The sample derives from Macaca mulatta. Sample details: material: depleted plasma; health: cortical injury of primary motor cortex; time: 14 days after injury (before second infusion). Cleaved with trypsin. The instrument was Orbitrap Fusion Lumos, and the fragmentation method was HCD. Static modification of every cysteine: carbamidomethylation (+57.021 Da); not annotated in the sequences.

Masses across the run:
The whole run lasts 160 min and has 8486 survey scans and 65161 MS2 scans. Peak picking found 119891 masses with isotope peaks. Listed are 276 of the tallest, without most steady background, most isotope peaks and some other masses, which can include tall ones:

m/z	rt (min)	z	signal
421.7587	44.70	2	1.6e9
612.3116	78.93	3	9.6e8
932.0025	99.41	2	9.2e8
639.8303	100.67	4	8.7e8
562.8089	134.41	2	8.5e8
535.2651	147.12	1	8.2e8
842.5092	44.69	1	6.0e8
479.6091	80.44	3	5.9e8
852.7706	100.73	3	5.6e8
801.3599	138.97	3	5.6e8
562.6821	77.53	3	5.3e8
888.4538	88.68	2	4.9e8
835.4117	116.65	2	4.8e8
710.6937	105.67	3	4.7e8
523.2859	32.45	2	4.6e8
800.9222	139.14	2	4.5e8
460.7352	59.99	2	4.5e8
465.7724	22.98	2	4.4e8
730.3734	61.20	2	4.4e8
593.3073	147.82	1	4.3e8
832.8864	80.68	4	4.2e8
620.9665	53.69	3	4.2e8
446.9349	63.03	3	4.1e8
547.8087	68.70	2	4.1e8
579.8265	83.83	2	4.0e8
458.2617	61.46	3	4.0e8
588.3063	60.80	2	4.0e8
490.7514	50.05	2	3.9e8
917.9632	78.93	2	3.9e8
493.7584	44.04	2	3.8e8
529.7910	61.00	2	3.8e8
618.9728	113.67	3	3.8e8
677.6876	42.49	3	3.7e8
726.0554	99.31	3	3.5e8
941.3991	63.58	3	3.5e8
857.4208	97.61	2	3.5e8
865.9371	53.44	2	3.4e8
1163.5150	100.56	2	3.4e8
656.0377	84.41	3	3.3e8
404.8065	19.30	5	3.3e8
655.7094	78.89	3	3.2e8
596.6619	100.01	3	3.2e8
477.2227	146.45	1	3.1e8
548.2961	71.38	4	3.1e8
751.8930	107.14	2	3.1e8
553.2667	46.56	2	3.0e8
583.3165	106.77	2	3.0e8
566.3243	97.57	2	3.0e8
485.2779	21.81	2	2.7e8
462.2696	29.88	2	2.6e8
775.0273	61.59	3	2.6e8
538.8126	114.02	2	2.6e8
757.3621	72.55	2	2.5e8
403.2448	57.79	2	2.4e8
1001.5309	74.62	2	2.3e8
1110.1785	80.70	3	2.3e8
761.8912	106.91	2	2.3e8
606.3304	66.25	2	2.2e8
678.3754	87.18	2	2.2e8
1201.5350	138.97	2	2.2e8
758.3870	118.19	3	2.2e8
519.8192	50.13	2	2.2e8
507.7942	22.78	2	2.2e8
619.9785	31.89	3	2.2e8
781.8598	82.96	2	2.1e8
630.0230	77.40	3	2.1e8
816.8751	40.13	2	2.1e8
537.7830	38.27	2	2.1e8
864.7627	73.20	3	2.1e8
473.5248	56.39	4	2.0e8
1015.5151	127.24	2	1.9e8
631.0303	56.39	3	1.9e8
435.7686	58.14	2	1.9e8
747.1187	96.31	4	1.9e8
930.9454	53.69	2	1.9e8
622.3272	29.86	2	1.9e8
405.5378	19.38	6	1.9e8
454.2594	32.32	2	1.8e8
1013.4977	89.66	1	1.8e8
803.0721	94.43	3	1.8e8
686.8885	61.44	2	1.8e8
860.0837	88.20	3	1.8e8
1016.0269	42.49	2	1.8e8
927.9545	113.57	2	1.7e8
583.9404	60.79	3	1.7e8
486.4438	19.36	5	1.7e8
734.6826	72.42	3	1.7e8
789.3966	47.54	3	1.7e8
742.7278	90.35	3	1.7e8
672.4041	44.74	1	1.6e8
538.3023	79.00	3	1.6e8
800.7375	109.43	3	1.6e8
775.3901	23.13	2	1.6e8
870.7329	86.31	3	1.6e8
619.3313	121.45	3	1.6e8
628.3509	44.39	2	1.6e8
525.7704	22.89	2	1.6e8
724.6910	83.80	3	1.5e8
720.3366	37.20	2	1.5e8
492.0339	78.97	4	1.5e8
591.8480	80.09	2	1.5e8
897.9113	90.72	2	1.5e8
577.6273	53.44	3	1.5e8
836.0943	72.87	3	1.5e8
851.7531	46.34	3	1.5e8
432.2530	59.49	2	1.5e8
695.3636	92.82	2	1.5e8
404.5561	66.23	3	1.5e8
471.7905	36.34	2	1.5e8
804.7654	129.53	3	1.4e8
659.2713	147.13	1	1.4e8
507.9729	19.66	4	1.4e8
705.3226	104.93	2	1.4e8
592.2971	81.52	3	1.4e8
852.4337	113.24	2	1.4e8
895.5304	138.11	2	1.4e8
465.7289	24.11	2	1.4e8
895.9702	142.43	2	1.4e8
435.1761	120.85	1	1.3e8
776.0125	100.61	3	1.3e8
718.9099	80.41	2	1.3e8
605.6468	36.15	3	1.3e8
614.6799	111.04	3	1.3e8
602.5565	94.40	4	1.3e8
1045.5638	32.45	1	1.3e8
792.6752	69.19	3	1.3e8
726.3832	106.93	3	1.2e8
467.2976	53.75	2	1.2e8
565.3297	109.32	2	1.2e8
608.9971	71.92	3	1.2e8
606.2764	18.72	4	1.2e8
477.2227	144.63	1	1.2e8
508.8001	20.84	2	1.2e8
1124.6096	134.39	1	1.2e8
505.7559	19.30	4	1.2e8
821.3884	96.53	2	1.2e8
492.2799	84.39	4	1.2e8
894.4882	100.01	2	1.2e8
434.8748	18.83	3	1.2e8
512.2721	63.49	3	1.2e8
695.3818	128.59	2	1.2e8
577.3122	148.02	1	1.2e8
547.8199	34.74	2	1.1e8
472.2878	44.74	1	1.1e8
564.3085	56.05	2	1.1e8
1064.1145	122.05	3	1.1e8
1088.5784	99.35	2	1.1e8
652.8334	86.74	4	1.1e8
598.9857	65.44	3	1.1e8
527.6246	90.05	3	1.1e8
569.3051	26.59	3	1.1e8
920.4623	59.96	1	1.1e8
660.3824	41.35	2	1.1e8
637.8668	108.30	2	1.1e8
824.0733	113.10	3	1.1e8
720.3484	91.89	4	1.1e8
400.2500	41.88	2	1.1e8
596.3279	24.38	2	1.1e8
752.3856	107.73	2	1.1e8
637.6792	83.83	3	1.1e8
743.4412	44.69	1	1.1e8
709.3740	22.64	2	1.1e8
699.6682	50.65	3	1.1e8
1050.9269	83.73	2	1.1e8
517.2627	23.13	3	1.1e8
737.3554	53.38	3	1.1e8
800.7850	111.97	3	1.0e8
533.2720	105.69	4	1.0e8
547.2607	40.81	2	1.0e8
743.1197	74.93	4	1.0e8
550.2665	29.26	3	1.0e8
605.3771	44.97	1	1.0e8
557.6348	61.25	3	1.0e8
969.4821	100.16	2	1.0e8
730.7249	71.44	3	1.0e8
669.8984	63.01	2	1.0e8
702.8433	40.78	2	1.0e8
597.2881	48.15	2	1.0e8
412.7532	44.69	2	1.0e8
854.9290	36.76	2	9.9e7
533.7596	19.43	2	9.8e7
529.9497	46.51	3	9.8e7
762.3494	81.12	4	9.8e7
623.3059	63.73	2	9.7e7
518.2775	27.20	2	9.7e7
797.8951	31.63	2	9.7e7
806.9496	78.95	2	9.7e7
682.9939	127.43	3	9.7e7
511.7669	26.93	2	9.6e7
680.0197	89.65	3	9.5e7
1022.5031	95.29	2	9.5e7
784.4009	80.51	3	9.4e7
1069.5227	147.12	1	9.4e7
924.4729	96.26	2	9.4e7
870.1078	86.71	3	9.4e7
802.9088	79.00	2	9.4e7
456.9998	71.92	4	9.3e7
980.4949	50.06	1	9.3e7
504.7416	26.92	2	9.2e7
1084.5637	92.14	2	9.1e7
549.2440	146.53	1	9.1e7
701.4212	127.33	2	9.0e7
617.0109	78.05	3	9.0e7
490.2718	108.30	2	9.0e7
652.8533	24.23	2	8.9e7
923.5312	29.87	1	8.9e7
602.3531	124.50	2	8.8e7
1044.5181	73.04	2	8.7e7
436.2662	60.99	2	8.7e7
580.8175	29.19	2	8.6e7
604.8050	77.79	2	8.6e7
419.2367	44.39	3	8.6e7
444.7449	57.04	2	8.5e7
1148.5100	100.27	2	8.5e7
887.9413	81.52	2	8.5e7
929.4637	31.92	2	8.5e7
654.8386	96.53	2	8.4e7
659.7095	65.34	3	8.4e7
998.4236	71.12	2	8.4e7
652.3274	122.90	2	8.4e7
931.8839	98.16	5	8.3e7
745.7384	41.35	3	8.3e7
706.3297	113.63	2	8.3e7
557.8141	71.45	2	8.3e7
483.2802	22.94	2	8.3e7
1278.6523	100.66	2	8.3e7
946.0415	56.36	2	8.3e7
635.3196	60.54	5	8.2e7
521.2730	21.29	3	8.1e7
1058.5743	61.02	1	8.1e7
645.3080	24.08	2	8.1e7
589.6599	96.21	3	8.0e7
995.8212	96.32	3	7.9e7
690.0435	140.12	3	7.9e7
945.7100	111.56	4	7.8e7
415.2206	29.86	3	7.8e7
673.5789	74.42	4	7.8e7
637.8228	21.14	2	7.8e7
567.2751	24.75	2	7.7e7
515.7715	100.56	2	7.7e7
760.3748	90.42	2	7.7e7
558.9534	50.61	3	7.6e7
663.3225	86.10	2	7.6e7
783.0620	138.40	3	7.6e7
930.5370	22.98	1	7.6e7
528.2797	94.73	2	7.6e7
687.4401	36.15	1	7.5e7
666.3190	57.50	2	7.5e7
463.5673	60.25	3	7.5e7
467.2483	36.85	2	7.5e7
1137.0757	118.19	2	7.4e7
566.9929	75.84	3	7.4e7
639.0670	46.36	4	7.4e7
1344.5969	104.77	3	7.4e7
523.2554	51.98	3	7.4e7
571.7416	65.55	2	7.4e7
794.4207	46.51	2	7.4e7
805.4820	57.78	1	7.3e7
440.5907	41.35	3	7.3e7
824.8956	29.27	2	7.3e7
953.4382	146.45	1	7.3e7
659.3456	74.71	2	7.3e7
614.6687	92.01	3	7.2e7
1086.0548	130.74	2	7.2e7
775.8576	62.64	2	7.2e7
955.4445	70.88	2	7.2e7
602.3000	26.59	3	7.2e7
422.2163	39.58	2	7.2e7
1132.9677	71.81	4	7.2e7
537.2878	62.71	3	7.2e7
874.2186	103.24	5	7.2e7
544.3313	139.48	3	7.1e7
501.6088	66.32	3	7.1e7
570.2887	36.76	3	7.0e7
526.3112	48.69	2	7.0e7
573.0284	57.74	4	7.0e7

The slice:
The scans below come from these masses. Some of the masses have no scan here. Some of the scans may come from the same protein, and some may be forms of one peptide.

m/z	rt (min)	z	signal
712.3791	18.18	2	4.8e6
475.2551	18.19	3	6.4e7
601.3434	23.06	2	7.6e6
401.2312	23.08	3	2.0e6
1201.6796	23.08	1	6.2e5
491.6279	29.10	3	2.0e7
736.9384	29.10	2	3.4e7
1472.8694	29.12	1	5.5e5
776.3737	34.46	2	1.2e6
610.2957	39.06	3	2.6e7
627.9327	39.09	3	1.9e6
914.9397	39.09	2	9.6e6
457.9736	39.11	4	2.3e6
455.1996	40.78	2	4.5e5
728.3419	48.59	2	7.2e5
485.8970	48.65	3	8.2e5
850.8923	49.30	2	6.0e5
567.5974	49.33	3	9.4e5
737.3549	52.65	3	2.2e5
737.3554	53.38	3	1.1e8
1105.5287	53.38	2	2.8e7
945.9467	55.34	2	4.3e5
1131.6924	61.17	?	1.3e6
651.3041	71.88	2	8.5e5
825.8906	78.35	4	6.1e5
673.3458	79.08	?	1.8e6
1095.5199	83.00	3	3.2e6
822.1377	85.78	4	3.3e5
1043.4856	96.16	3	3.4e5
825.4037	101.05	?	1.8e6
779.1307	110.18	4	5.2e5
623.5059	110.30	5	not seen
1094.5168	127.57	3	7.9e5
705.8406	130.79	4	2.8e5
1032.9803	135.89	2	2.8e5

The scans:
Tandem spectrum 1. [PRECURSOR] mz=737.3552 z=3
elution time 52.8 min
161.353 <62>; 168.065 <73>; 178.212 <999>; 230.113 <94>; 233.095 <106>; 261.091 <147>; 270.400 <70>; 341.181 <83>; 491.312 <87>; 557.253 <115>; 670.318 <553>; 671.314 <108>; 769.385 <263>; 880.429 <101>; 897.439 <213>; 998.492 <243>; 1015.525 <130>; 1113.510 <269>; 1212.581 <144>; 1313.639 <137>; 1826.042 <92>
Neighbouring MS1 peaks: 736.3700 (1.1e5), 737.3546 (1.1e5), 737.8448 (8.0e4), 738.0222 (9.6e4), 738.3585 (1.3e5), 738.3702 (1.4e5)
Sequences that fit:
* MELERPGGNEVTQVGSTSYR [0.90]
Source protein: Fibrinogen alpha chain (FGA, F6UZ60)
Peak assignments: 230.113 (int(TQ)) | 233.095 (a2) | 261.091 (b2) | 557.253 (b10^2) | 670.318 (y6) | 769.385 (y7) | 880.429 (y8-NH3) | 897.439 (y8) | 998.492 (y9) | 1113.510 (b10) | 1212.581 (b11) | 1313.639 (b12)

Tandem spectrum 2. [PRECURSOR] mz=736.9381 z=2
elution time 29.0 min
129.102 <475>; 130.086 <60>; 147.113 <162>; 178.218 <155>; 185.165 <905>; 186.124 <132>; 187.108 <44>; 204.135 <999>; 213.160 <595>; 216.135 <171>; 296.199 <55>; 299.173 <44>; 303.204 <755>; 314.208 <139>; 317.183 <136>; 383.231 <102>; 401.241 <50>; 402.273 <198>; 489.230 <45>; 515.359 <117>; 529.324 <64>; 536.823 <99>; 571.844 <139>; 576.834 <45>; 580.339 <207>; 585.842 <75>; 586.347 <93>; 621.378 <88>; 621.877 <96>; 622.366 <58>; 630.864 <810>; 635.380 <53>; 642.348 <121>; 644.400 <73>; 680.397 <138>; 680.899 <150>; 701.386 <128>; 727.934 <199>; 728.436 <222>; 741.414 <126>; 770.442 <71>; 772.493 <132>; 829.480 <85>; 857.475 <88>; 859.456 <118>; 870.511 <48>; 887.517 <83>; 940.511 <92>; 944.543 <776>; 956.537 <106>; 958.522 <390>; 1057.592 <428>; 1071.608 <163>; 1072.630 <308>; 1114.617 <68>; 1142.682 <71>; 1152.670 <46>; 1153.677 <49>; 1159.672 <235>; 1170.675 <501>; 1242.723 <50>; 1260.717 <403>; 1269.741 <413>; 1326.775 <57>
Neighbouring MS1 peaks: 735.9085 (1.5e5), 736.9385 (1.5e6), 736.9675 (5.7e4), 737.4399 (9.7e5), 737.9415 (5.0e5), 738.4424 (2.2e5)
Sequences that fit:
* LVTSKGDKELVVGK [0.99]
Source protein: Fibrinogen alpha chain (FGA, F6UZ60)
Peak assignments: 129.102 (y1-H2O) | 130.086 (y1-NH3) | 147.113 (y1) | 185.165 (a2) | 186.124 (y2-H2O) | 187.108 (y2-NH3) | 204.135 (y2) | 213.160 (b2) | 216.135 (int(SK)) | 296.199 (b3-H2O) | 299.173 (int(TSK-H2O)) | 303.204 (y3) | 314.208 (b3) | 317.183 (int(TSK)) | 383.231 (b4-H2O) | 401.241 (b4) | 402.273 (y4) | 515.359 (y5) | 536.823 (y10^2) | 576.834 (b11-H2O^2) | 580.339 (y11^2) | 585.842 (b11^2) | 586.347 (b11^2 isotope) | 630.864 (y12^2) | 635.380 (b12^2) | 644.400 (y6) | 680.397 (y13^2) | 680.899 (y13^2 isotope) | 701.386 (b7) | 727.934 (p-H2O^2) | 728.436 (p-H2O^2 isotope) | 772.493 (y7) | 829.480 (b8) | 887.517 (y8) | 940.511 (b9-H2O) | 944.543 (y9) | 958.522 (b9) | 1071.608 (b10) | 1072.630 (y10) | 1142.682 (a11) | 1152.670 (b11-H2O) | 1153.677 (b11-H2O isotope) | 1159.672 (y11) | 1170.675 (b11) | 1260.717 (y12) | 1269.741 (b12) | 1326.775 (b13)

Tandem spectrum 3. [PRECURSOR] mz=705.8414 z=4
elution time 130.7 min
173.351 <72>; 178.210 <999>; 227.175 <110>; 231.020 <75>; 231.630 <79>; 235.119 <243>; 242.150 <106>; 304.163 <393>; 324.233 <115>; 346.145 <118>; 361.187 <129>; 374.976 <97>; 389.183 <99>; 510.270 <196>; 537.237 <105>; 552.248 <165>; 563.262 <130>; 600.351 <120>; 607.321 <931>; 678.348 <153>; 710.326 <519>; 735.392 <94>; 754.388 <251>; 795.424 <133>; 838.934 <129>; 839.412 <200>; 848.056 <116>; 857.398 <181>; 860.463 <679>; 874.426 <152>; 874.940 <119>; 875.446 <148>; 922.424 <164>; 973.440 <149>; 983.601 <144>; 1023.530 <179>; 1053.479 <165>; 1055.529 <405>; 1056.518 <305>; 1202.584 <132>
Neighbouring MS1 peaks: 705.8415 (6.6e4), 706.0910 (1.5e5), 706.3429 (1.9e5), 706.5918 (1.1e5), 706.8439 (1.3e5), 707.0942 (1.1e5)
Sequences that fit:
* HPDAAAFFDTASTGKTFPGFFPSTFR [0.90]
Source protein: Fibrinogen alpha chain (FGA, F6UZ60)
Peak assignments: 235.119 (b2) | 304.163 (y5^2) | 361.187 (int(AAAF)) | 510.270 (y4) | 537.237 (b10^2) | 563.262 (b6) | 607.321 (y5) | 710.326 (b7) | 754.388 (y6) | 795.424 (y14^2) | 838.934 (y15^2) | 857.398 (b8) | 1055.529 (y9) | 1202.584 (y10)

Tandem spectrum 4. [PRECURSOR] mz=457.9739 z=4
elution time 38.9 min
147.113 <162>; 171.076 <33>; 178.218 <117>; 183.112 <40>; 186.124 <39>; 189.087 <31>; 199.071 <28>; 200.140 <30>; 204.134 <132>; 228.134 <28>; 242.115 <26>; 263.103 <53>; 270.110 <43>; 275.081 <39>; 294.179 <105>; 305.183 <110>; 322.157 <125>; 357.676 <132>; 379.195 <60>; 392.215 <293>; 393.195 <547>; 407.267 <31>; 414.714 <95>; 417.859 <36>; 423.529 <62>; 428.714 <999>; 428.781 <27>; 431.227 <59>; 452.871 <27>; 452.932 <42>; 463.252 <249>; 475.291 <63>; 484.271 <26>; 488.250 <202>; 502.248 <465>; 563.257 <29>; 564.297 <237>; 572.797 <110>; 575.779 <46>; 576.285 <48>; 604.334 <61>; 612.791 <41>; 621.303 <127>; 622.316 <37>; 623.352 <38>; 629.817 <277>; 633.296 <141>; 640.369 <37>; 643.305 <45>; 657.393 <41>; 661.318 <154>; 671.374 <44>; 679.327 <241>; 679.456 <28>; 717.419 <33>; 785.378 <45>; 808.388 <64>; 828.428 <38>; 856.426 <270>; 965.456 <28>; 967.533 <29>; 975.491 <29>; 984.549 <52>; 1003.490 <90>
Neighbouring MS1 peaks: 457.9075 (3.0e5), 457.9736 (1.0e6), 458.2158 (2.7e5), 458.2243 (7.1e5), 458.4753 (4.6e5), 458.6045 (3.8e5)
Sequences that fit:
* HRHPDAAAFFDTASTGK [0.99]
Source protein: Fibrinogen alpha chain (FGA, F6UZ60)
Peak assignments: 147.113 (y1) | 171.076 (int(ST-H2O)) | 186.124 (y2-H2O) | 189.087 (int(ST)) | 204.134 (y2) | 263.103 (int(FD)) | 305.183 (y3) | 322.157 (b5^2) | 357.676 (b6^2) | 392.215 (y4) | 393.195 (b7^2) | 428.714 (b8^2) | 431.227 (b3) | 463.252 (y5) | 502.248 (b9^2) | 564.297 (y6) | 575.779 (b10^2) | 576.285 (b10^2 isotope) | 633.296 (b11^2) | 643.305 (b5) | 661.318 (y7-H2O) | 679.327 (y7) | 785.378 (b7) | 808.388 (y8-H2O) | 828.428 (a8) | 856.426 (b8) | 975.491 (a9) | 1003.490 (b9)

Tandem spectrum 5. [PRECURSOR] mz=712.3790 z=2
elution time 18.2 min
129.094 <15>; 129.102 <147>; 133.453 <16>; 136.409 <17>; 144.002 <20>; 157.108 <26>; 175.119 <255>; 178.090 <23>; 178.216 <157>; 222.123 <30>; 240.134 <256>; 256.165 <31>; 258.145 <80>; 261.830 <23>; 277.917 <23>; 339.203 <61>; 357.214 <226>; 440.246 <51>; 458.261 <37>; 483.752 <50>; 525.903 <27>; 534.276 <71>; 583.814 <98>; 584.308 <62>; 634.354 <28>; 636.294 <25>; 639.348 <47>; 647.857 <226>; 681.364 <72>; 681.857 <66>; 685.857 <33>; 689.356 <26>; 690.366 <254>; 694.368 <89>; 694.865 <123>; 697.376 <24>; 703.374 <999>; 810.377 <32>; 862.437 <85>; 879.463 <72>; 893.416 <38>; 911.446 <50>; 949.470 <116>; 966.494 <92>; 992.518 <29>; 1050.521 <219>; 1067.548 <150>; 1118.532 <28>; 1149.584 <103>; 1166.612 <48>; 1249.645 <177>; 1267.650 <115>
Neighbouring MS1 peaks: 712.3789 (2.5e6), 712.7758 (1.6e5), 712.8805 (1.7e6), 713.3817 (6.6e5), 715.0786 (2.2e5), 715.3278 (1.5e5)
Sequences that fit:
* EKVTSGSTTTTRR [0.99]
Source protein: Fibrinogen alpha chain (FGA, F6UZ60)
Peak assignments: 157.108 (y1-H2O) | 175.119 (y1) | 240.134 (b2-H2O) | 258.145 (b2) | 339.203 (b3-H2O) | 357.214 (b3) | 440.246 (b4-H2O) | 458.261 (b4) | 483.752 (y9^2) | 534.276 (y10^2) | 583.814 (y11^2) | 584.308 (b6-H2O) | 639.348 (y12-NH3^2) | 647.857 (y12^2) | 703.374 (p-H2O^2) | 862.437 (y8-NH3) | 879.463 (y8) | 949.470 (y9-NH3) | 966.494 (y9) | 1050.521 (y10-NH3) | 1067.548 (y10) | 1149.584 (y11-NH3) | 1166.612 (y11) | 1249.645 (b12)

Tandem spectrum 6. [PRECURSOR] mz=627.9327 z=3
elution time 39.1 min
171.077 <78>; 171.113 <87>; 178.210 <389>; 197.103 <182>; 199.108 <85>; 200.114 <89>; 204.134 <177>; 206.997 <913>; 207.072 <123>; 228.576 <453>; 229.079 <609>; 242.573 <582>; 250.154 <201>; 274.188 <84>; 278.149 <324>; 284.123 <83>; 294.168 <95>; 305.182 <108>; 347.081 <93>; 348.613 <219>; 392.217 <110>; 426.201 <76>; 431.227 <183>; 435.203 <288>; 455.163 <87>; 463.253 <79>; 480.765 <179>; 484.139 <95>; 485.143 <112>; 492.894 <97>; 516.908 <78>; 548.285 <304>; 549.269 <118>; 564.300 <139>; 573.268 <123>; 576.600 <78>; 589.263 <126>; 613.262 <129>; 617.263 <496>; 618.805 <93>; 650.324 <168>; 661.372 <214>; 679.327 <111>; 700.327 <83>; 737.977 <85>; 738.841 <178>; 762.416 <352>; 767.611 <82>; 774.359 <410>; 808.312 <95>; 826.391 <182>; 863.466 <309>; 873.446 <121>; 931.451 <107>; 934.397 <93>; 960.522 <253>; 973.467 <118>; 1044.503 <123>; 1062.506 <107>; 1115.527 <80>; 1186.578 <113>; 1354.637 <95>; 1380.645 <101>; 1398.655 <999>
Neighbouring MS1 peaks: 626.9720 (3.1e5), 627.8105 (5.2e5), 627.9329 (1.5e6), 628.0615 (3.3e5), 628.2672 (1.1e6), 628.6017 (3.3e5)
Sequences that fit: not identified

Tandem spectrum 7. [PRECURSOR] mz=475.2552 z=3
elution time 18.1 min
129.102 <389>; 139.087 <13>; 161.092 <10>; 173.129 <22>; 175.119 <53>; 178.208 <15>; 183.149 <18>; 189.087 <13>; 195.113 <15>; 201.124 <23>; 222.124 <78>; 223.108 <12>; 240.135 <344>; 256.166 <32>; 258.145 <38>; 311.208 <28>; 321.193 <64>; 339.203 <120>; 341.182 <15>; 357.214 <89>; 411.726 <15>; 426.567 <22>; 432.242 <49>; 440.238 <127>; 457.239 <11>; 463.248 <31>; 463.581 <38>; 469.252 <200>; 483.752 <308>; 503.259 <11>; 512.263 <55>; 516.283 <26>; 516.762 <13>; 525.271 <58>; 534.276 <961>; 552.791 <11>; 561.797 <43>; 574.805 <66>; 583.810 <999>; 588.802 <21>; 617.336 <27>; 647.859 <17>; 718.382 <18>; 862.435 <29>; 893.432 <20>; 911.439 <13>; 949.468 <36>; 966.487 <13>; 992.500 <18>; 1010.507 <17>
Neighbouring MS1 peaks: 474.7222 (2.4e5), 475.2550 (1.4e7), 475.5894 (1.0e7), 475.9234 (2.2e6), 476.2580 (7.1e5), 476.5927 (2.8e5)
The same neutral mass as scan 5, at another charge and at about the same time. The peaks in common include scan 5's b2, b3, y1, y9^2, y10^2, y11^2 and y12^2.
Sequences that fit:
* EKVTSGSTTTTRR [0.99]
Source protein: Fibrinogen alpha chain (FGA, F6UZ60)
Peak assignments: 161.092 (int(TS-CO)) | 173.129 (int(VT-CO)) | 175.119 (y1) | 189.087 (int(TS)) | 201.124 (int(VT)) | 240.135 (b2-H2O) | 258.145 (b2) | 339.203 (b3-H2O) | 357.214 (b3) | 411.726 (y7^2) | 432.242 (y12^3) | 440.238 (y8^2) | 469.252 (p-H2O^3) | 483.752 (y9^2) | 525.271 (y10-H2O^2) | 534.276 (y10^2) | 574.805 (y11-H2O^2) | 583.810 (y11^2) | 617.336 (y5-NH3) | 647.859 (y12^2) | 718.382 (y6-NH3) | 862.435 (y8-NH3) | 949.468 (y9-NH3) | 992.500 (b10)

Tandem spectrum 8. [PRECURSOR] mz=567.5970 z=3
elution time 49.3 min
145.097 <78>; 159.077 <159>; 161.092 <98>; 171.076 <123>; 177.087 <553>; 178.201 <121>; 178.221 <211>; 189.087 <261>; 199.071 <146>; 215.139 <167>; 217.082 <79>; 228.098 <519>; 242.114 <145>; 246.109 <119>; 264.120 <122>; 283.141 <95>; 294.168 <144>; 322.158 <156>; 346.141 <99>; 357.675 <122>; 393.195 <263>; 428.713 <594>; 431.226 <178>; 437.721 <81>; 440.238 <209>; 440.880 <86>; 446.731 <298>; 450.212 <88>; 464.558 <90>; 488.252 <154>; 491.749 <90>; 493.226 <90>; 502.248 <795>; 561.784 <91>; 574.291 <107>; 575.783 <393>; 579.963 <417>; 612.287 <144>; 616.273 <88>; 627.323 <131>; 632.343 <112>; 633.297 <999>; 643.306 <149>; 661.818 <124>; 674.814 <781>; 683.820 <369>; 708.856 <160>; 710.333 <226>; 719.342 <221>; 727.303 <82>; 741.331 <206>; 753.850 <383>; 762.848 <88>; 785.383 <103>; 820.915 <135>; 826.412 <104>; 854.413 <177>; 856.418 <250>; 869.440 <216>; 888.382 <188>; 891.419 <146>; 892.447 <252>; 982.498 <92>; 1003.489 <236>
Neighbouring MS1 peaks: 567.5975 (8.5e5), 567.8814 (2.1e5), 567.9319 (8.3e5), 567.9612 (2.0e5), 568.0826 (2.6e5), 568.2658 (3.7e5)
Against scan 4, the neutral mass is about 128.10 Da lighter. Recurring here: scan 4's b7, b7^2, b8, b8^2, b9, b9^2, b10^2 and b11^2. Moved by the same mass: that scan's y3 to 177.087 (y2 here), y4 to 264.120 (y3 here).
Sequences that fit:
* HRHPDAAAFFDTASTG [0.99]
Source protein: Fibrinogen alpha chain (FGA, F6UZ60)
Peak assignments: 159.077 (y2-H2O) | 161.092 (int(ST-CO)) | 171.076 (int(ST-H2O)) | 177.087 (y2) | 189.087 (int(ST)) | 199.071 (int(DT-H2O)) | 217.082 (int(DT)) | 246.109 (y3-H2O) | 264.120 (y3) | 294.168 (b2) | 322.158 (b5^2) | 357.675 (b6^2) | 393.195 (b7^2) | 428.713 (b8^2) | 431.226 (b3) | 502.248 (b9^2) | 575.783 (b10^2) | 633.297 (b11^2) | 643.306 (b5) | 674.814 (b12-H2O^2) | 683.820 (b12^2) | 710.333 (b13-H2O^2) | 719.342 (b13^2) | 753.850 (b14-H2O^2) | 762.848 (b14^2) | 785.383 (b7) | 856.418 (b8) | 1003.489 (b9)

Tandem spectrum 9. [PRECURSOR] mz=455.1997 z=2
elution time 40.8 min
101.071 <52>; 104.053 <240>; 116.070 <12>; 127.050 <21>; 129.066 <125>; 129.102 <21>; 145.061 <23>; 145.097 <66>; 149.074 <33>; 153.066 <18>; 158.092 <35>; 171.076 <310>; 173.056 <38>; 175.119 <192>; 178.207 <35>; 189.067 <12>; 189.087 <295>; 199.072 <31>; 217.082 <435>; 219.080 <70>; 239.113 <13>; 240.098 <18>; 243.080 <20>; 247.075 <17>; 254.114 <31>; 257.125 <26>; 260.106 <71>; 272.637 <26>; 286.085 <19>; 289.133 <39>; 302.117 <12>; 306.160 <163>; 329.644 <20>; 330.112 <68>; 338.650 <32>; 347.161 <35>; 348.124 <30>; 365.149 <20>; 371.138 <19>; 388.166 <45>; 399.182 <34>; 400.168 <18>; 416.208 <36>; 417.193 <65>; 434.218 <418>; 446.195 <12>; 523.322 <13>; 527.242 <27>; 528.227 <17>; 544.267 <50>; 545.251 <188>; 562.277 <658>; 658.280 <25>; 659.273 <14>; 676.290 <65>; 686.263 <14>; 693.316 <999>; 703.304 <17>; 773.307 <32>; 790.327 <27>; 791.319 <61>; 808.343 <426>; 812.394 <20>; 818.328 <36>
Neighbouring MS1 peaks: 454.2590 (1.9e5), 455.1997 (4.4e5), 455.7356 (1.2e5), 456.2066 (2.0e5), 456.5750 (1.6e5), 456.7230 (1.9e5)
Sequences that fit:
* TDMQQMR [0.99]
Source protein: Fibrinogen alpha chain (FGA, F6UZ60)
Peak assignments: 101.071 (Q immonium) | 104.053 (M immonium) | 158.092 (y1-NH3) | 175.119 (y1) | 189.087 (a2) | 199.072 (b2-H2O) | 217.082 (b2) | 219.080 (int(DM-CO)) | 247.075 (int(DM)) | 257.125 (int(QQ)) | 260.106 (int(MQ)) | 289.133 (y2-NH3) | 306.160 (y2) | 330.112 (b3-H2O) | 338.650 (y5-NH3^2) | 347.161 (y5^2) | 348.124 (b3) | 388.166 (int(MQQ)) | 416.208 (y3-H2O) | 417.193 (y3-NH3) | 434.218 (y3) | 446.195 (p-H2O^2) | 544.267 (y4-H2O) | 545.251 (y4-NH3) | 562.277 (y4) | 676.290 (y5-NH3) | 693.316 (y5) | 790.327 (y6-H2O) | 791.319 (y6-NH3) | 808.343 (y6)

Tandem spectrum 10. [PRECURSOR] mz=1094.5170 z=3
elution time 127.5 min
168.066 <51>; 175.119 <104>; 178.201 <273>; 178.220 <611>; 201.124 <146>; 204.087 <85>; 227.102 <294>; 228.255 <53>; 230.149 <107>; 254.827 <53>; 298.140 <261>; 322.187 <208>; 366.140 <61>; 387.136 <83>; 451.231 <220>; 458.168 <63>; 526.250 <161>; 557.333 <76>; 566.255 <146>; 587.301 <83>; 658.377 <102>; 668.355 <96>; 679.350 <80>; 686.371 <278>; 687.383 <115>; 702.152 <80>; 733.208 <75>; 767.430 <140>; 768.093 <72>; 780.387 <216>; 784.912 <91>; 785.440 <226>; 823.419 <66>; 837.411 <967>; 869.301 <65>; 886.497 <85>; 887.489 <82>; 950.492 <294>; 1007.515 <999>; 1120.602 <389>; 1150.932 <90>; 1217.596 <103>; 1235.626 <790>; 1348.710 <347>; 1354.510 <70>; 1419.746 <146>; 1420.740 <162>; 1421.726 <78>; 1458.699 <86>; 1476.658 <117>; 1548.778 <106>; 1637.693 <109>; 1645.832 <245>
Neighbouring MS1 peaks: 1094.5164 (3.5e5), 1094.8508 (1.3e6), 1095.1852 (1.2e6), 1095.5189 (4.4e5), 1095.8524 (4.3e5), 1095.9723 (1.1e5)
Sequences that fit:
* EVTKEVVTSEDGSDCPEAIDLGIGTLDEFR [0.99]
Source protein: Fibrinogen alpha chain (FGA, F6UZ60)
Peak assignments: 175.119 (y1) | 201.124 (a2) | 227.102 (int(PE)) | 230.149 (int(TK)) | 298.140 (int(PEA)) | 322.187 (y2) | 387.136 (int(CPE)) | 451.231 (y3) | 458.168 (int(CPEA)) | 526.250 (int(PEAID)) | 566.255 (y4) | 587.301 (b5) | 658.377 (a6) | 668.355 (b6-H2O) | 679.350 (y5) | 686.371 (b6) | 767.430 (b7-H2O) | 780.387 (y6) | 785.440 (b7) | 823.419 (y15^2) | 837.411 (y7) | 886.497 (b8) | 950.492 (y8) | 1007.515 (y9) | 1120.602 (y10) | 1217.596 (b11) | 1235.626 (y11) | 1348.710 (y12) | 1419.746 (y13) | 1420.740 (y13 isotope) | 1476.658 (b14) | 1548.778 (y14) | 1645.832 (y15)

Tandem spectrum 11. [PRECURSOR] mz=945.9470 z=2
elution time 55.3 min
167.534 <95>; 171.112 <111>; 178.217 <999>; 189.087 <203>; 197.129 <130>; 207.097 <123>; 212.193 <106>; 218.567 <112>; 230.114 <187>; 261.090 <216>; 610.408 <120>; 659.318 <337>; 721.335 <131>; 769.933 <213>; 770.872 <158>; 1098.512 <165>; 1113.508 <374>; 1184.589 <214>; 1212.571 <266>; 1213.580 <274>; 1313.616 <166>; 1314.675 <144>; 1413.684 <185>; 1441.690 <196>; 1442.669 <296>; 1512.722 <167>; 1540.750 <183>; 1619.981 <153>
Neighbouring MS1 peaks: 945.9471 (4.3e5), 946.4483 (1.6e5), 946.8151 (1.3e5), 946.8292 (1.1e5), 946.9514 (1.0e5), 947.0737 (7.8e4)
Compared with scan 1, the neutral mass is about 319.16 Da lighter. Shared peaks include that scan's b2, b10, b11 and b12.
Sequences that fit:
* MELERPGGNEVTQVGSTS [0.90]
Source protein: Fibrinogen alpha chain (FGA, F6UZ60)
Peak assignments: 189.087 (y2-H2O) | 207.097 (y2) | 261.090 (b2) | 659.318 (b5) | 721.335 (b13^2) | 770.872 (b14^2) | 1113.508 (b10) | 1212.571 (b11) | 1213.580 (b11 isotope) | 1313.616 (b12) | 1413.684 (a13) | 1441.690 (b13) | 1540.750 (b14)

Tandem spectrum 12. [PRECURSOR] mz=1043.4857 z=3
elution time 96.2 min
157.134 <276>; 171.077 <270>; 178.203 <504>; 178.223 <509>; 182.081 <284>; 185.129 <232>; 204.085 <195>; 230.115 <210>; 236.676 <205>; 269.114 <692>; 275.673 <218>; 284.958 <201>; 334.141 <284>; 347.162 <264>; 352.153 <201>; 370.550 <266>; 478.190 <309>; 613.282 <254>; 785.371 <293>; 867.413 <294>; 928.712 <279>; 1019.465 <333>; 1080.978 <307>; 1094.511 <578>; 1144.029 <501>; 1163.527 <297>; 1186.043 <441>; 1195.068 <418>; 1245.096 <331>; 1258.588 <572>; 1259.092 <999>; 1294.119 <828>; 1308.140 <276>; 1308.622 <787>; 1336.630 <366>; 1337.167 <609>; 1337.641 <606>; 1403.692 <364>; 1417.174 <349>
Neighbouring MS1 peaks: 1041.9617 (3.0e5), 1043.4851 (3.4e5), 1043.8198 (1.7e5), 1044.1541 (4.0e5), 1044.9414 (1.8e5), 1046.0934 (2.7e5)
Sequences that fit:
* ALTDMQQMRMELERPGGNEVTQVGSTSY [0.90]
Source protein: Fibrinogen alpha chain (FGA, F6UZ60)
Peak assignments: 157.134 (a2) | 182.081 (y1) | 185.129 (b2) | 269.114 (y2) | 352.153 (y3-H2O) | 613.282 (y6) | 867.413 (b14^2) | 1094.511 (b19^2) | 1144.029 (b20^2) | 1186.043 (b21-NH3^2) | 1258.588 (b22^2) | 1259.092 (b22^2 isotope) | 1308.140 (b23^2) | 1336.630 (b24^2)

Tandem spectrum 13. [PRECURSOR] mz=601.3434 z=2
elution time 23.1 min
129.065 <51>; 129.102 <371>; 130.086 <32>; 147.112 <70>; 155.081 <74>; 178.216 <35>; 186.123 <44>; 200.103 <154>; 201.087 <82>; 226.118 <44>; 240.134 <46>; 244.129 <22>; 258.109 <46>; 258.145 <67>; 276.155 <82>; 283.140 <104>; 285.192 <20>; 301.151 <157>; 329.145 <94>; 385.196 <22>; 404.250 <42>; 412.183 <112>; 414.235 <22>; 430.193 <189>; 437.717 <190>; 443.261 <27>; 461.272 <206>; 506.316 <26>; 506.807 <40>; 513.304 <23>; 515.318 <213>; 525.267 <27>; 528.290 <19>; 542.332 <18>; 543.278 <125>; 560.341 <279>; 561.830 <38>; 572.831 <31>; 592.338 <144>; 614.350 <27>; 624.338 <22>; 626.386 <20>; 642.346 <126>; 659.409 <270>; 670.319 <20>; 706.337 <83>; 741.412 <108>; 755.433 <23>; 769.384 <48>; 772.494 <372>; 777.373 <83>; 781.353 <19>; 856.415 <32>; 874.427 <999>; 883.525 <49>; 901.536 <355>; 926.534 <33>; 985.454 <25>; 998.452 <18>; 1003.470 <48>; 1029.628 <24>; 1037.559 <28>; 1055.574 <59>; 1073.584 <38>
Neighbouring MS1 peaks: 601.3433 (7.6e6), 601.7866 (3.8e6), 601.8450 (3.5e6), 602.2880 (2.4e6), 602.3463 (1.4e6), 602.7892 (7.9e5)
Sequences that fit:
* GDKELVVGKEK [0.99]
Source protein: Fibrinogen alpha chain (FGA, F6UZ60)
Peak assignments: 129.102 (y1-H2O) | 130.086 (y1-NH3) | 147.112 (y1) | 186.123 (int(GK)) | 244.129 (int(DK)) | 258.145 (y2-H2O) | 276.155 (y2) | 283.140 (b3-H2O) | 285.192 (int(VGK)) | 301.151 (b3) | 404.250 (y3) | 412.183 (b4-H2O) | 414.235 (int(VGKE)) | 430.193 (b4) | 443.261 (y4-H2O) | 461.272 (y4) | 506.316 (y9-H2O^2) | 506.807 (y9-NH3^2) | 515.318 (y9^2) | 525.267 (b5-H2O) | 528.290 (b10^2) | 542.332 (y5-H2O) | 543.278 (b5) | 560.341 (y5) | 572.831 (y10^2) | 592.338 (p-H2O^2) | 614.350 (a6) | 624.338 (b6-H2O) | 642.346 (b6) | 659.409 (y6) | 741.412 (b7) | 772.494 (y7) | 883.525 (y8-H2O) | 901.536 (y8) | 926.534 (b9) | 1029.628 (y9) | 1037.559 (b10-H2O) | 1055.574 (b10)
Likely co-fragmented peptide: AGAEPASEREVS (2+, m/z 601.79): 129.065 (b2) | 200.103 (b3) | 329.145 (b4) | 706.337 (y6) | 777.373 (y7) | 874.427 (y8) | 998.452 (b10) | 1003.470 (y9)

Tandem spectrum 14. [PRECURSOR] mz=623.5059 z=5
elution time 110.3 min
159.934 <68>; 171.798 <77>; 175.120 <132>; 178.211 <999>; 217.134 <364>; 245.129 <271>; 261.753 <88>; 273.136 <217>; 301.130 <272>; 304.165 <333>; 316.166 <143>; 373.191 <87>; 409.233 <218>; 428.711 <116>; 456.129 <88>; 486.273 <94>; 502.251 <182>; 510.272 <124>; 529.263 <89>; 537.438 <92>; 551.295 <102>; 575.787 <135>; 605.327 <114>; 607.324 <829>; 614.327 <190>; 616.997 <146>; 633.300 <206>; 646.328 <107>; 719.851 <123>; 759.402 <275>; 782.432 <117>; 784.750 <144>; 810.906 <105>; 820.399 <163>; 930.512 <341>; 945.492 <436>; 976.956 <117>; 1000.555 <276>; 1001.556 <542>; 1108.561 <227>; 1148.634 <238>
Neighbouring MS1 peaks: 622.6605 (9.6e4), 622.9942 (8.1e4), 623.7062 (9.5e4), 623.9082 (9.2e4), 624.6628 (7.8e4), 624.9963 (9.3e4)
Against scan 3, this peptide measures about 293.16 Da heavier. The peaks in common include scan 3's y4, y5 and y5^2.
Sequences that fit:
* HRHPDAAAFFDTASTGKTFPGFFPSTFR [0.90]
Source protein: Fibrinogen alpha chain (FGA, F6UZ60)
Peak assignments: 175.120 (y1) | 304.165 (y5^2) | 428.711 (b8^2) | 502.251 (b9^2) | 510.272 (y4) | 575.787 (b10^2) | 607.324 (y5) | 633.300 (b11^2)

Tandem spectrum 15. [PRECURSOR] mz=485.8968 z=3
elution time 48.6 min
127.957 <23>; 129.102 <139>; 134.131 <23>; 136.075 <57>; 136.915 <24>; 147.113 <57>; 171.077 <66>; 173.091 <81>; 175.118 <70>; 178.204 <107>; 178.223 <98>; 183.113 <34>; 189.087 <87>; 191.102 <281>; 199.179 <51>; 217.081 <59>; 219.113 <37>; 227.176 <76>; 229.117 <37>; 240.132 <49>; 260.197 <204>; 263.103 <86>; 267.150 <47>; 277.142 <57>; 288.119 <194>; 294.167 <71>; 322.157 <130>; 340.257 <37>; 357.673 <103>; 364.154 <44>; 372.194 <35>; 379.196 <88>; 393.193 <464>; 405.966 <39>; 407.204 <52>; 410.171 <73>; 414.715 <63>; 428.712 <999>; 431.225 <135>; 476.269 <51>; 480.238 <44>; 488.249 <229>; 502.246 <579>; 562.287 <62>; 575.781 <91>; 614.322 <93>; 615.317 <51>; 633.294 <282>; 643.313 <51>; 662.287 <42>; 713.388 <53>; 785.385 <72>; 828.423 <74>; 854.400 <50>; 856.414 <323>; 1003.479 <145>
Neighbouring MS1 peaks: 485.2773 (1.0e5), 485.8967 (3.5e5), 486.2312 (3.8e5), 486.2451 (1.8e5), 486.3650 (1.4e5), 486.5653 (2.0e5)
Against scan 8, this peptide measures about 245.10 Da lighter. The peaks in common include scan 8's b7, b7^2, b8, b8^2, b9, b9^2, b10^2 and b11^2.
Sequences that fit:
* HRHPDAAAFFDTA [0.99]
Source protein: Fibrinogen alpha chain (FGA, F6UZ60)
Peak assignments: 173.091 (y2-H2O) | 189.087 (int(DT-CO)) | 191.102 (y2) | 217.081 (int(DT)) | 219.113 (int(AF)) | 263.103 (int(FD)) | 277.142 (b2-NH3) | 288.119 (y3-H2O) | 294.167 (b2) | 322.157 (b5^2) | 357.673 (b6^2) | 393.193 (b7^2) | 410.171 (int(FFD)) | 428.712 (b8^2) | 431.225 (b3) | 502.246 (b9^2) | 575.781 (b10^2) | 633.294 (b11^2) | 643.313 (b5) | 785.385 (b7) | 828.423 (a8) | 856.414 (b8) | 1003.479 (b9)

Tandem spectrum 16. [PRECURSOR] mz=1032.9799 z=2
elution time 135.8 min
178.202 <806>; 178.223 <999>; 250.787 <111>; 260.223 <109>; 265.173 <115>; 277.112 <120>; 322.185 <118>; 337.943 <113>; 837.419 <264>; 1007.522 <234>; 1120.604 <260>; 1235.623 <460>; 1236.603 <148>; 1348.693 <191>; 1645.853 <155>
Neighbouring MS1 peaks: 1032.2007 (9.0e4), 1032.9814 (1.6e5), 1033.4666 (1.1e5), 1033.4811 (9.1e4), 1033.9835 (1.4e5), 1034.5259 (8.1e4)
Compared with scan 10, the neutral mass is about 1216.58 Da lighter. Shared peaks include that scan's y2, y7, y9, y10, y11, y12 and y15.
Sequences that fit:
* GSDCPEAIDLGIGTLDEFR [0.90]
Source protein: Fibrinogen alpha chain (FGA, F6UZ60)
Peak assignments: 322.185 (y2) | 837.419 (y7) | 1007.522 (y9) | 1120.604 (y10) | 1235.623 (y11) | 1348.693 (y12) | 1645.853 (y15)

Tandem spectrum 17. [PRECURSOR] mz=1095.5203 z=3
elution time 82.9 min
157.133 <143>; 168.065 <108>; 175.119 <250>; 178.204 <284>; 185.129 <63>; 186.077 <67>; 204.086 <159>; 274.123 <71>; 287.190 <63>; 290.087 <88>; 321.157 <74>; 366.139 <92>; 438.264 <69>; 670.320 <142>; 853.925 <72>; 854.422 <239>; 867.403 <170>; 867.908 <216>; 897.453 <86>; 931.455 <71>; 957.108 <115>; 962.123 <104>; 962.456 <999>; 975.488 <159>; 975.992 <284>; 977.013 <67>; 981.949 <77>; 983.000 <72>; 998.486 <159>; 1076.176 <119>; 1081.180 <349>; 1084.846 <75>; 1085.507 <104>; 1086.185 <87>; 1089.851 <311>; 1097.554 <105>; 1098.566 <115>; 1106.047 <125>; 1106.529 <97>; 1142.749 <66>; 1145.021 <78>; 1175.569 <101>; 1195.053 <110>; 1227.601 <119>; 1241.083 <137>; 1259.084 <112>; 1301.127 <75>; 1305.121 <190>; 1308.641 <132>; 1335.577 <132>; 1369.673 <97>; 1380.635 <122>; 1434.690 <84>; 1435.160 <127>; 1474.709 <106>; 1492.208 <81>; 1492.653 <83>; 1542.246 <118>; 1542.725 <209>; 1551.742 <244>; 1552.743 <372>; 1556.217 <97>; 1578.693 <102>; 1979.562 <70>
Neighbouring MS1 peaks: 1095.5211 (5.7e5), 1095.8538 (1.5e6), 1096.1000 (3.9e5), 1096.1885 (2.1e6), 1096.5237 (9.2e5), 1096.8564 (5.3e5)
Compared with scan 1, this peptide measures about 1074.50 Da heavier. Recurring here: that scan's y6, y8 and y9. Moved by the same mass: that scan's b2 to 1335.577 (b11 here).
Sequences that fit:
* ALTDMQQMRMELERPGGNEVTQVGSTSYR [0.90]
Source protein: Fibrinogen alpha chain (FGA, F6UZ60)
Peak assignments: 157.133 (a2) | 175.119 (y1) | 185.129 (b2) | 321.157 (y2-NH3) | 670.320 (y6) | 854.422 (y16^2) | 867.403 (b14^2) | 867.908 (b14^2 isotope) | 897.453 (y8) | 975.488 (y18^2) | 975.992 (y18^2 isotope) | 998.486 (y9) | 1085.507 (b19-H2O^2) | 1089.851 (p-NH3^3) | 1097.554 (y10) | 1098.566 (y10 isotope) | 1335.577 (b11) | 1380.635 (y13-NH3) | 1551.742 (y15) | 1552.743 (y15 isotope)

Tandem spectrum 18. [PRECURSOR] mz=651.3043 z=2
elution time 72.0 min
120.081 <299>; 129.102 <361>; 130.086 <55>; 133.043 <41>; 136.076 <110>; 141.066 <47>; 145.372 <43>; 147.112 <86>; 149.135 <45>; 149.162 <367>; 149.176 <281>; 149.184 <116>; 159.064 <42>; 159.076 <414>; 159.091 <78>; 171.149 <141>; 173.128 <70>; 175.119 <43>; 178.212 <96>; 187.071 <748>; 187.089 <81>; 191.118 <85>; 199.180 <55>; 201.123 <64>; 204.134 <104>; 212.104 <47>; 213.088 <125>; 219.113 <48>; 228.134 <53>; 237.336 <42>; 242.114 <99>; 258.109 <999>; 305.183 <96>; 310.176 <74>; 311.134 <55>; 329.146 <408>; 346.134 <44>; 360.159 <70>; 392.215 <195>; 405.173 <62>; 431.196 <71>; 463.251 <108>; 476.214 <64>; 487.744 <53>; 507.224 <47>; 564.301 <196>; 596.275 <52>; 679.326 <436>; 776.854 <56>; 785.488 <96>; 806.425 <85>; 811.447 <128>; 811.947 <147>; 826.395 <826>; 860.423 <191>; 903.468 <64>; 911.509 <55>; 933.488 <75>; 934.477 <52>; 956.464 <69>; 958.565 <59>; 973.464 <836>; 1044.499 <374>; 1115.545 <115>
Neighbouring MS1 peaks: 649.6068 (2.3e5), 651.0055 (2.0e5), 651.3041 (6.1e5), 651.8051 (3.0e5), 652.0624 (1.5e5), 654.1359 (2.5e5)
Relative to scan 4, this peptide measures about 527.27 Da lighter. Recurring here: scan 4's y1, y2, y3, y4, y5, y6 and y7. Moved by the same mass: that scan's b7 to 258.109 (b3 here), b8 to 329.146 (b4 here), b9 to 476.214 (b5 here).
Sequences that fit:
* DAAAFFDTASTGK [0.99]
Source protein: Fibrinogen alpha chain (FGA, F6UZ60)
Peak assignments: 120.081 (F immonium) | 129.102 (y1-H2O) | 130.086 (y1-NH3) | 147.112 (y1) | 159.076 (a2) | 187.071 (b2) | 191.118 (int(AF-CO)) | 204.134 (y2) | 219.113 (int(AF)) | 258.109 (b3) | 305.183 (y3) | 311.134 (b4-H2O) | 329.146 (b4) | 392.215 (y4) | 463.251 (y5) | 476.214 (b5) | 564.301 (y6) | 679.326 (y7) | 826.395 (y8) | 973.464 (y9) | 1044.499 (y10) | 1115.545 (y11)

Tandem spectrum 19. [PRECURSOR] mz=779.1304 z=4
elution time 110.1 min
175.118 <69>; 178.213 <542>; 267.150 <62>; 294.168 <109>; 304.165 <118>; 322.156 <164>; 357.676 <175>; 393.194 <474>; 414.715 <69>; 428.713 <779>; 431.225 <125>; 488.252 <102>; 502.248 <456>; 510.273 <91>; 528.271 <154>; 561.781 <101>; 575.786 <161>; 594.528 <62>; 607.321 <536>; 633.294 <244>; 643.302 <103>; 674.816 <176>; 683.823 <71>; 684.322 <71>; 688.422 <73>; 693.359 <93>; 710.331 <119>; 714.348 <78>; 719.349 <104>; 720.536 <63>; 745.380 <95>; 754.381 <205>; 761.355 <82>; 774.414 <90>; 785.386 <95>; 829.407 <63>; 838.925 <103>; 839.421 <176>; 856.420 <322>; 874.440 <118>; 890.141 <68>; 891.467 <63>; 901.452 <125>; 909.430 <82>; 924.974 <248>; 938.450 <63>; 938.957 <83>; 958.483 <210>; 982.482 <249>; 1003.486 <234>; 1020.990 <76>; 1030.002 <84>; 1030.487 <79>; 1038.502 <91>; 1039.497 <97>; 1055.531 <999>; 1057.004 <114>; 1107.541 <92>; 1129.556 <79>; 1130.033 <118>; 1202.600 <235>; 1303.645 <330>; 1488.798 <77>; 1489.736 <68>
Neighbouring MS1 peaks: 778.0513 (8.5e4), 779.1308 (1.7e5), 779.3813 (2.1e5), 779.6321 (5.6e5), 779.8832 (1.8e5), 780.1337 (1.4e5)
The same neutral mass as scan 14, at another charge and at about the same time. Shared peaks include scan 14's b8^2, b9^2, b10^2, b11^2, y1, y4, y5 and y5^2.
Sequences that fit:
* HRHPDAAAFFDTASTGKTFPGFFPSTFR [0.99]
Source protein: Fibrinogen alpha chain (FGA, F6UZ60)
Peak assignments: 175.118 (y1) | 294.168 (b2) | 304.165 (y5^2) | 322.156 (b5^2) | 357.676 (b6^2) | 393.194 (b7^2) | 428.713 (b8^2) | 431.225 (b3) | 502.248 (b9^2) | 510.273 (y4) | 528.271 (b4) | 575.786 (b10^2) | 607.321 (y5) | 633.294 (b11^2) | 643.302 (b5) | 674.816 (b12-H2O^2) | 683.823 (b12^2) | 684.322 (b12^2 isotope) | 710.331 (b13-H2O^2) | 714.348 (b6) | 719.349 (b13^2) | 754.381 (y6) | 785.386 (b7) | 838.925 (y15^2) | 839.421 (y15^2 isotope) | 856.420 (b8) | 874.440 (y16^2) | 901.452 (y7) | 924.974 (y17^2) | 958.483 (y8) | 982.482 (y18^2) | 1003.486 (b9) | 1020.990 (b19-H2O^2) | 1030.002 (b19^2) | 1038.502 (y9-NH3) | 1039.497 (y9-NH3 isotope) | 1055.531 (y9) | 1129.556 (y20^2) | 1202.600 (y10) | 1303.645 (y11)

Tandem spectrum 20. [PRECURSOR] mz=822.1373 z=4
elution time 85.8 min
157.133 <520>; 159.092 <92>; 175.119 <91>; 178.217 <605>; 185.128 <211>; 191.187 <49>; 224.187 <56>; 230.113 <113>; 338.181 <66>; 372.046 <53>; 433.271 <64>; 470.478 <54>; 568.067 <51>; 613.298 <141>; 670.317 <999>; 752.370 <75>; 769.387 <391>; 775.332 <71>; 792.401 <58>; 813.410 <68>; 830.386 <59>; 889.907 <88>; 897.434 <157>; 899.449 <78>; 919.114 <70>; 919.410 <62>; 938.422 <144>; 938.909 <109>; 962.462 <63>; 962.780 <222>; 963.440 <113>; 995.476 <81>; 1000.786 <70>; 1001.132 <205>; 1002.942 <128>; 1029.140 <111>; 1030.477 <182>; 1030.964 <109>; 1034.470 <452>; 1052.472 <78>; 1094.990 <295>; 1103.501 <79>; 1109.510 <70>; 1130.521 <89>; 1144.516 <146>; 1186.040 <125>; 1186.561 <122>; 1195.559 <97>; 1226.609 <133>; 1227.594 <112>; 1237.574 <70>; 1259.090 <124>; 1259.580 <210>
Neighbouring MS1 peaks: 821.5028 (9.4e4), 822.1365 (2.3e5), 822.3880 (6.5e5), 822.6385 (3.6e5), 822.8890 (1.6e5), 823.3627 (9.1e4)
Compared with scan 17, the neutral mass is about 0.98 Da heavier. Shared peaks include scan 17's b2, y1, y6 and y8.
Sequences that fit:
* ALTDMQQMRMELERPGGN[+0.9840]EVTQVGSTSYR [0.55]
* ALTDMQ[+0.9840]QMRMELERPGGNEVTQVGSTSYR [0.10]
* ALTDMQQ[+0.9840]MRMELERPGGNEVTQVGSTSYR [0.10]
* another sequence or form [0.25]
Source protein: Fibrinogen alpha chain (FGA, F6UZ60), if the peptide is right
Peak assignments for the leading candidate: 157.133 (a2) | 175.119 (y1) | 185.128 (b2) | 230.113 (int(TQ)) | 338.181 (y2) | 613.298 (y5) | 670.317 (y6) | 752.370 (y7-NH3) | 769.387 (y7) | 897.434 (y8) | 919.410 (b8) | 962.462 (y25^3) | 1000.786 (y26^3) | 1030.477 (b18^2) | 1034.470 (y27^3) | 1094.990 (b19^2) | 1144.516 (b20^2) | 1186.040 (b21-H2O^2) | 1186.561 (b21-NH3^2) | 1226.609 (y11) | 1259.090 (b22^2)

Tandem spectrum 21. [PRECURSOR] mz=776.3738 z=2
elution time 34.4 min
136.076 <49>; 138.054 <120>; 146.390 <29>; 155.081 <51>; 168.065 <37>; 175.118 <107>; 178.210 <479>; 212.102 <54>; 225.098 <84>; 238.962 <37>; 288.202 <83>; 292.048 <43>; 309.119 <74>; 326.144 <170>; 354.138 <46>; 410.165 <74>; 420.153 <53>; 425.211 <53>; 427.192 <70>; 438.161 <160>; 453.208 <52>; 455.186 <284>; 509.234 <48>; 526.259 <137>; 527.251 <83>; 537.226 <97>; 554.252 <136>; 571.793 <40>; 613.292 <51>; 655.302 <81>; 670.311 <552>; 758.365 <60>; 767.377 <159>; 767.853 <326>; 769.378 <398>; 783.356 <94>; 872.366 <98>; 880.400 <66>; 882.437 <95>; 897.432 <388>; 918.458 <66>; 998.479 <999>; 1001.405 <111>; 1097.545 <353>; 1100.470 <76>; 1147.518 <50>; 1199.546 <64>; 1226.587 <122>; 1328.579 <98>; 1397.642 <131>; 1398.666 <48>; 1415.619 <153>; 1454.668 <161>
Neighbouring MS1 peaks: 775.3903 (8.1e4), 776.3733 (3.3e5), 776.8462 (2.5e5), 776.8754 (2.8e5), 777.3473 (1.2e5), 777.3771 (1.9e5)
Against scan 1, this peptide measures about 658.31 Da lighter. The peaks in common include that scan's y6, y7, y8 and y9.
Sequences that fit:
* PGGNEVTQVGSTSYR [0.99]
Source protein: Fibrinogen alpha chain (FGA, F6UZ60)
Peak assignments: 136.076 (Y immonium) | 155.081 (b2) | 175.118 (y1) | 212.102 (b3) | 309.119 (b4-NH3) | 326.144 (b4) | 425.211 (y3) | 427.192 (a5) | 438.161 (b5-NH3) | 455.186 (b5) | 509.234 (y4-NH3) | 526.259 (y4) | 537.226 (b6-NH3) | 554.252 (b6) | 613.292 (y5) | 655.302 (b7) | 670.311 (y6) | 767.377 (p-H2O^2) | 767.853 (p-NH3^2) | 769.378 (y7) | 783.356 (b8) | 880.400 (y8-NH3) | 882.437 (b9) | 897.432 (y8) | 998.479 (y9) | 1097.545 (y10) | 1226.587 (y11) | 1397.642 (y13) | 1454.668 (y14)

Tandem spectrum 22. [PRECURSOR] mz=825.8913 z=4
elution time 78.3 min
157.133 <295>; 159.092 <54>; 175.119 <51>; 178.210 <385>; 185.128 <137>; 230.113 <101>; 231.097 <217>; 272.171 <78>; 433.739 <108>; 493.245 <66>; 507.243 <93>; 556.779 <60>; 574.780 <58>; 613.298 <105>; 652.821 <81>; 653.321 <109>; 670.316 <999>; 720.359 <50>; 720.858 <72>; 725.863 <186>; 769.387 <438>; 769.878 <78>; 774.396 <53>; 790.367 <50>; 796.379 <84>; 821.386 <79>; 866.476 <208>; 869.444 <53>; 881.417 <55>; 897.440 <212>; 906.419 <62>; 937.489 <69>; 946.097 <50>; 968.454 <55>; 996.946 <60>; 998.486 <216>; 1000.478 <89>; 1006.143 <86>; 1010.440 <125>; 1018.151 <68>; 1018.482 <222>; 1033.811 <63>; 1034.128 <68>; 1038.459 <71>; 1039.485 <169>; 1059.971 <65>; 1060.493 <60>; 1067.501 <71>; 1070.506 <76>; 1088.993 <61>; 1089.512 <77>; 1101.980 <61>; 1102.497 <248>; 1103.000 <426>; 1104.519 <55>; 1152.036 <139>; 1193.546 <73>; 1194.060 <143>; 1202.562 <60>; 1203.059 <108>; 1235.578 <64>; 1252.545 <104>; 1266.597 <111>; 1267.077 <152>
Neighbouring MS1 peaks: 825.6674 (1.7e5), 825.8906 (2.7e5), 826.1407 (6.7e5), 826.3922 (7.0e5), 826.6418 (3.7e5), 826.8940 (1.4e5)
Sequences that fit:
* ALTDM[+15.9949]QQMRMELERPGGNEVTQVGSTSYR [0.35]
* ALTDMQQMRM[+15.9949]ELERPGGNEVTQVGSTSYR [0.25]
* ALTDMQQM[+15.9949]RMELERPGGNEVTQVGSTSYR [0.25]
Source protein: Fibrinogen alpha chain (FGA, F6UZ60)
Peak assignments for the leading candidate: 157.133 (a2) | 175.119 (y1) | 185.128 (b2) | 230.113 (int(TQ)) | 613.298 (y5) | 670.316 (y6) | 769.387 (y7) | 821.386 (p-H2O^4) | 897.440 (y8) | 998.486 (y9) | 1039.485 (y27^3) | 1102.497 (b19^2) | 1103.000 (b19^2 isotope) | 1152.036 (b20^2) | 1193.546 (b21-H2O^2) | 1194.060 (b21-NH3^2) | 1202.562 (b21^2) | 1203.059 (b21^2 isotope) | 1266.597 (b22^2)

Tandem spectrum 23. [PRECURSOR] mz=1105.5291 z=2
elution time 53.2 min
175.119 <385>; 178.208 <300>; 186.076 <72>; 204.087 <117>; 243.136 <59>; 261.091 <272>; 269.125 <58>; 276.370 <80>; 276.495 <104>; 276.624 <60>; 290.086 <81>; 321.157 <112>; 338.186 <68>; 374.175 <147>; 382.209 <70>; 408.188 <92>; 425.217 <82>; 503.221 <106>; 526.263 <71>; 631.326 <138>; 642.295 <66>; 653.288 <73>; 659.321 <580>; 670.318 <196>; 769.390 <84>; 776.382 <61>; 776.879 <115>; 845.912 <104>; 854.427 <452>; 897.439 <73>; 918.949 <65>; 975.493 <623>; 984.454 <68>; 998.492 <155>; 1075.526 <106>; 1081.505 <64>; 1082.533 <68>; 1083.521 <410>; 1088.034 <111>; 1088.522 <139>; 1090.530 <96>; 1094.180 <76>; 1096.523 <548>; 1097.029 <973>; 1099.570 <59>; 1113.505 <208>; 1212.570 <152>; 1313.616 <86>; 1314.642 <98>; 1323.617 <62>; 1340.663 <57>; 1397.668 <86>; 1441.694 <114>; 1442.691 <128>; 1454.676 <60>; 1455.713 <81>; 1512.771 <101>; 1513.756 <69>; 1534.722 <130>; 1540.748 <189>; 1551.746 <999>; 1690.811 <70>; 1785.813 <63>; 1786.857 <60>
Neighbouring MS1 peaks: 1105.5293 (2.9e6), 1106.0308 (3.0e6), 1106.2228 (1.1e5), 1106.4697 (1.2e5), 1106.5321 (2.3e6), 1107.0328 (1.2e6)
The same neutral mass as scan 1, in a different charge state and at about the same time. Shared peaks include that scan's b2, b10, b11, b12, y6, y7, y8 and y9.
Sequences that fit:
* MELERPGGNEVTQVGSTSYR [0.99]
Source protein: Fibrinogen alpha chain (FGA, F6UZ60)
Peak assignments: 175.119 (y1) | 243.136 (int(EL)) | 261.091 (b2) | 321.157 (y2-NH3) | 338.186 (y2) | 374.175 (b3) | 408.188 (y3-NH3) | 425.217 (y3) | 503.221 (b4) | 526.263 (y4) | 631.326 (a5) | 642.295 (b5-NH3) | 653.288 (y6-NH3) | 659.321 (b5) | 670.318 (y6) | 769.390 (y7) | 776.382 (y15^2) | 845.912 (y16-NH3^2) | 854.427 (y16^2) | 897.439 (y8) | 918.949 (y17^2) | 975.493 (y18^2) | 984.454 (b9) | 998.492 (y9) | 1096.523 (p-H2O^2) | 1097.029 (p-NH3^2) | 1113.505 (b10) | 1212.570 (b11) | 1313.616 (b12) | 1323.617 (y12-NH3) | 1340.663 (y12) | 1397.668 (y13) | 1441.694 (b13) | 1442.691 (b13 isotope) | 1454.676 (y14) | 1534.722 (y15-NH3) | 1540.748 (b14) | 1551.746 (y15) | 1690.811 (y16-NH3)

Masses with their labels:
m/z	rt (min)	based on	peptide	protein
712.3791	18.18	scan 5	EKVTSGSTTTTRR	FGA
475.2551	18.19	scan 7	EKVTSGSTTTTRR	FGA
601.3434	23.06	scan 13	GDKELVVGKEK	FGA
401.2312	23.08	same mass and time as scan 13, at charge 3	GDKELVVGKEK	FGA
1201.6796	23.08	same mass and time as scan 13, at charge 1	GDKELVVGKEK	FGA
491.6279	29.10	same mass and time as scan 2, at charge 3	LVTSKGDKELVVGK	FGA
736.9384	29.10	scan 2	LVTSKGDKELVVGK	FGA
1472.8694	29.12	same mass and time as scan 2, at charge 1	LVTSKGDKELVVGK	FGA
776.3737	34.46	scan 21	PGGNEVTQVGSTSYR	FGA
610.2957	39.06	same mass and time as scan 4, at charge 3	HRHPDAAAFFDTASTGK	FGA
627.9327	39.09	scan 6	unlabelled	-
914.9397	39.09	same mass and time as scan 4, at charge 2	HRHPDAAAFFDTASTGK	FGA
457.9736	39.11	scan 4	HRHPDAAAFFDTASTGK	FGA
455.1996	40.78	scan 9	TDMQQMR	FGA
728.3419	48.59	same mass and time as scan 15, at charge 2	HRHPDAAAFFDTA	FGA
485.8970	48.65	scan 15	HRHPDAAAFFDTA	FGA
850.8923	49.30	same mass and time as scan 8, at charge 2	HRHPDAAAFFDTASTG	FGA
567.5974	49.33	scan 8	HRHPDAAAFFDTASTG	FGA
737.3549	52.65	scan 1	MELERPGGNEVTQVGSTSYR	FGA
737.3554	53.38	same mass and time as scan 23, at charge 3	MELERPGGNEVTQVGSTSYR	FGA
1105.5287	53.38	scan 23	MELERPGGNEVTQVGSTSYR	FGA
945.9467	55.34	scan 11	MELERPGGNEVTQVGSTS	FGA
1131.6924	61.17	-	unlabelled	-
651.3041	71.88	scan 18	DAAAFFDTASTGK	FGA
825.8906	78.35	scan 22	ALTDM[+15.9949]QQMRMELERPGGNEVTQVGSTSYR (site uncertain)	FGA
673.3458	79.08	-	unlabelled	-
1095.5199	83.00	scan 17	ALTDMQQMRMELERPGGNEVTQVGSTSYR	FGA
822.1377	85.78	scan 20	ALTDMQQMRMELERPGGN[+0.9840]EVTQVGSTSYR (uncertain)	FGA, if the peptide is right
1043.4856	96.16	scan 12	ALTDMQQMRMELERPGGNEVTQVGSTSY	FGA
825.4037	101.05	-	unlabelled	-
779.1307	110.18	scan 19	HRHPDAAAFFDTASTGKTFPGFFPSTFR	FGA
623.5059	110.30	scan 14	HRHPDAAAFFDTASTGKTFPGFFPSTFR	FGA
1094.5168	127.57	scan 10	EVTKEVVTSEDGSDCPEAIDLGIGTLDEFR	FGA
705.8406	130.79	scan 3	HPDAAAFFDTASTGKTFPGFFPSTFR	FGA
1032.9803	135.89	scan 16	GSDCPEAIDLGIGTLDEFR	FGA

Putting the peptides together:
- Scans 1, 2, 3, 4, 5, 7, 8, 9, 10, 11, 12, 13, 14, 15, 16, 17, 18, 19, 21, 22 and 23: 17 peptides of Fibrinogen alpha chain (FGA, F6UZ60). These scans cover residues 277-305, 499-525 and 543-600 of its 928 residues. Scan 20 may belong here too.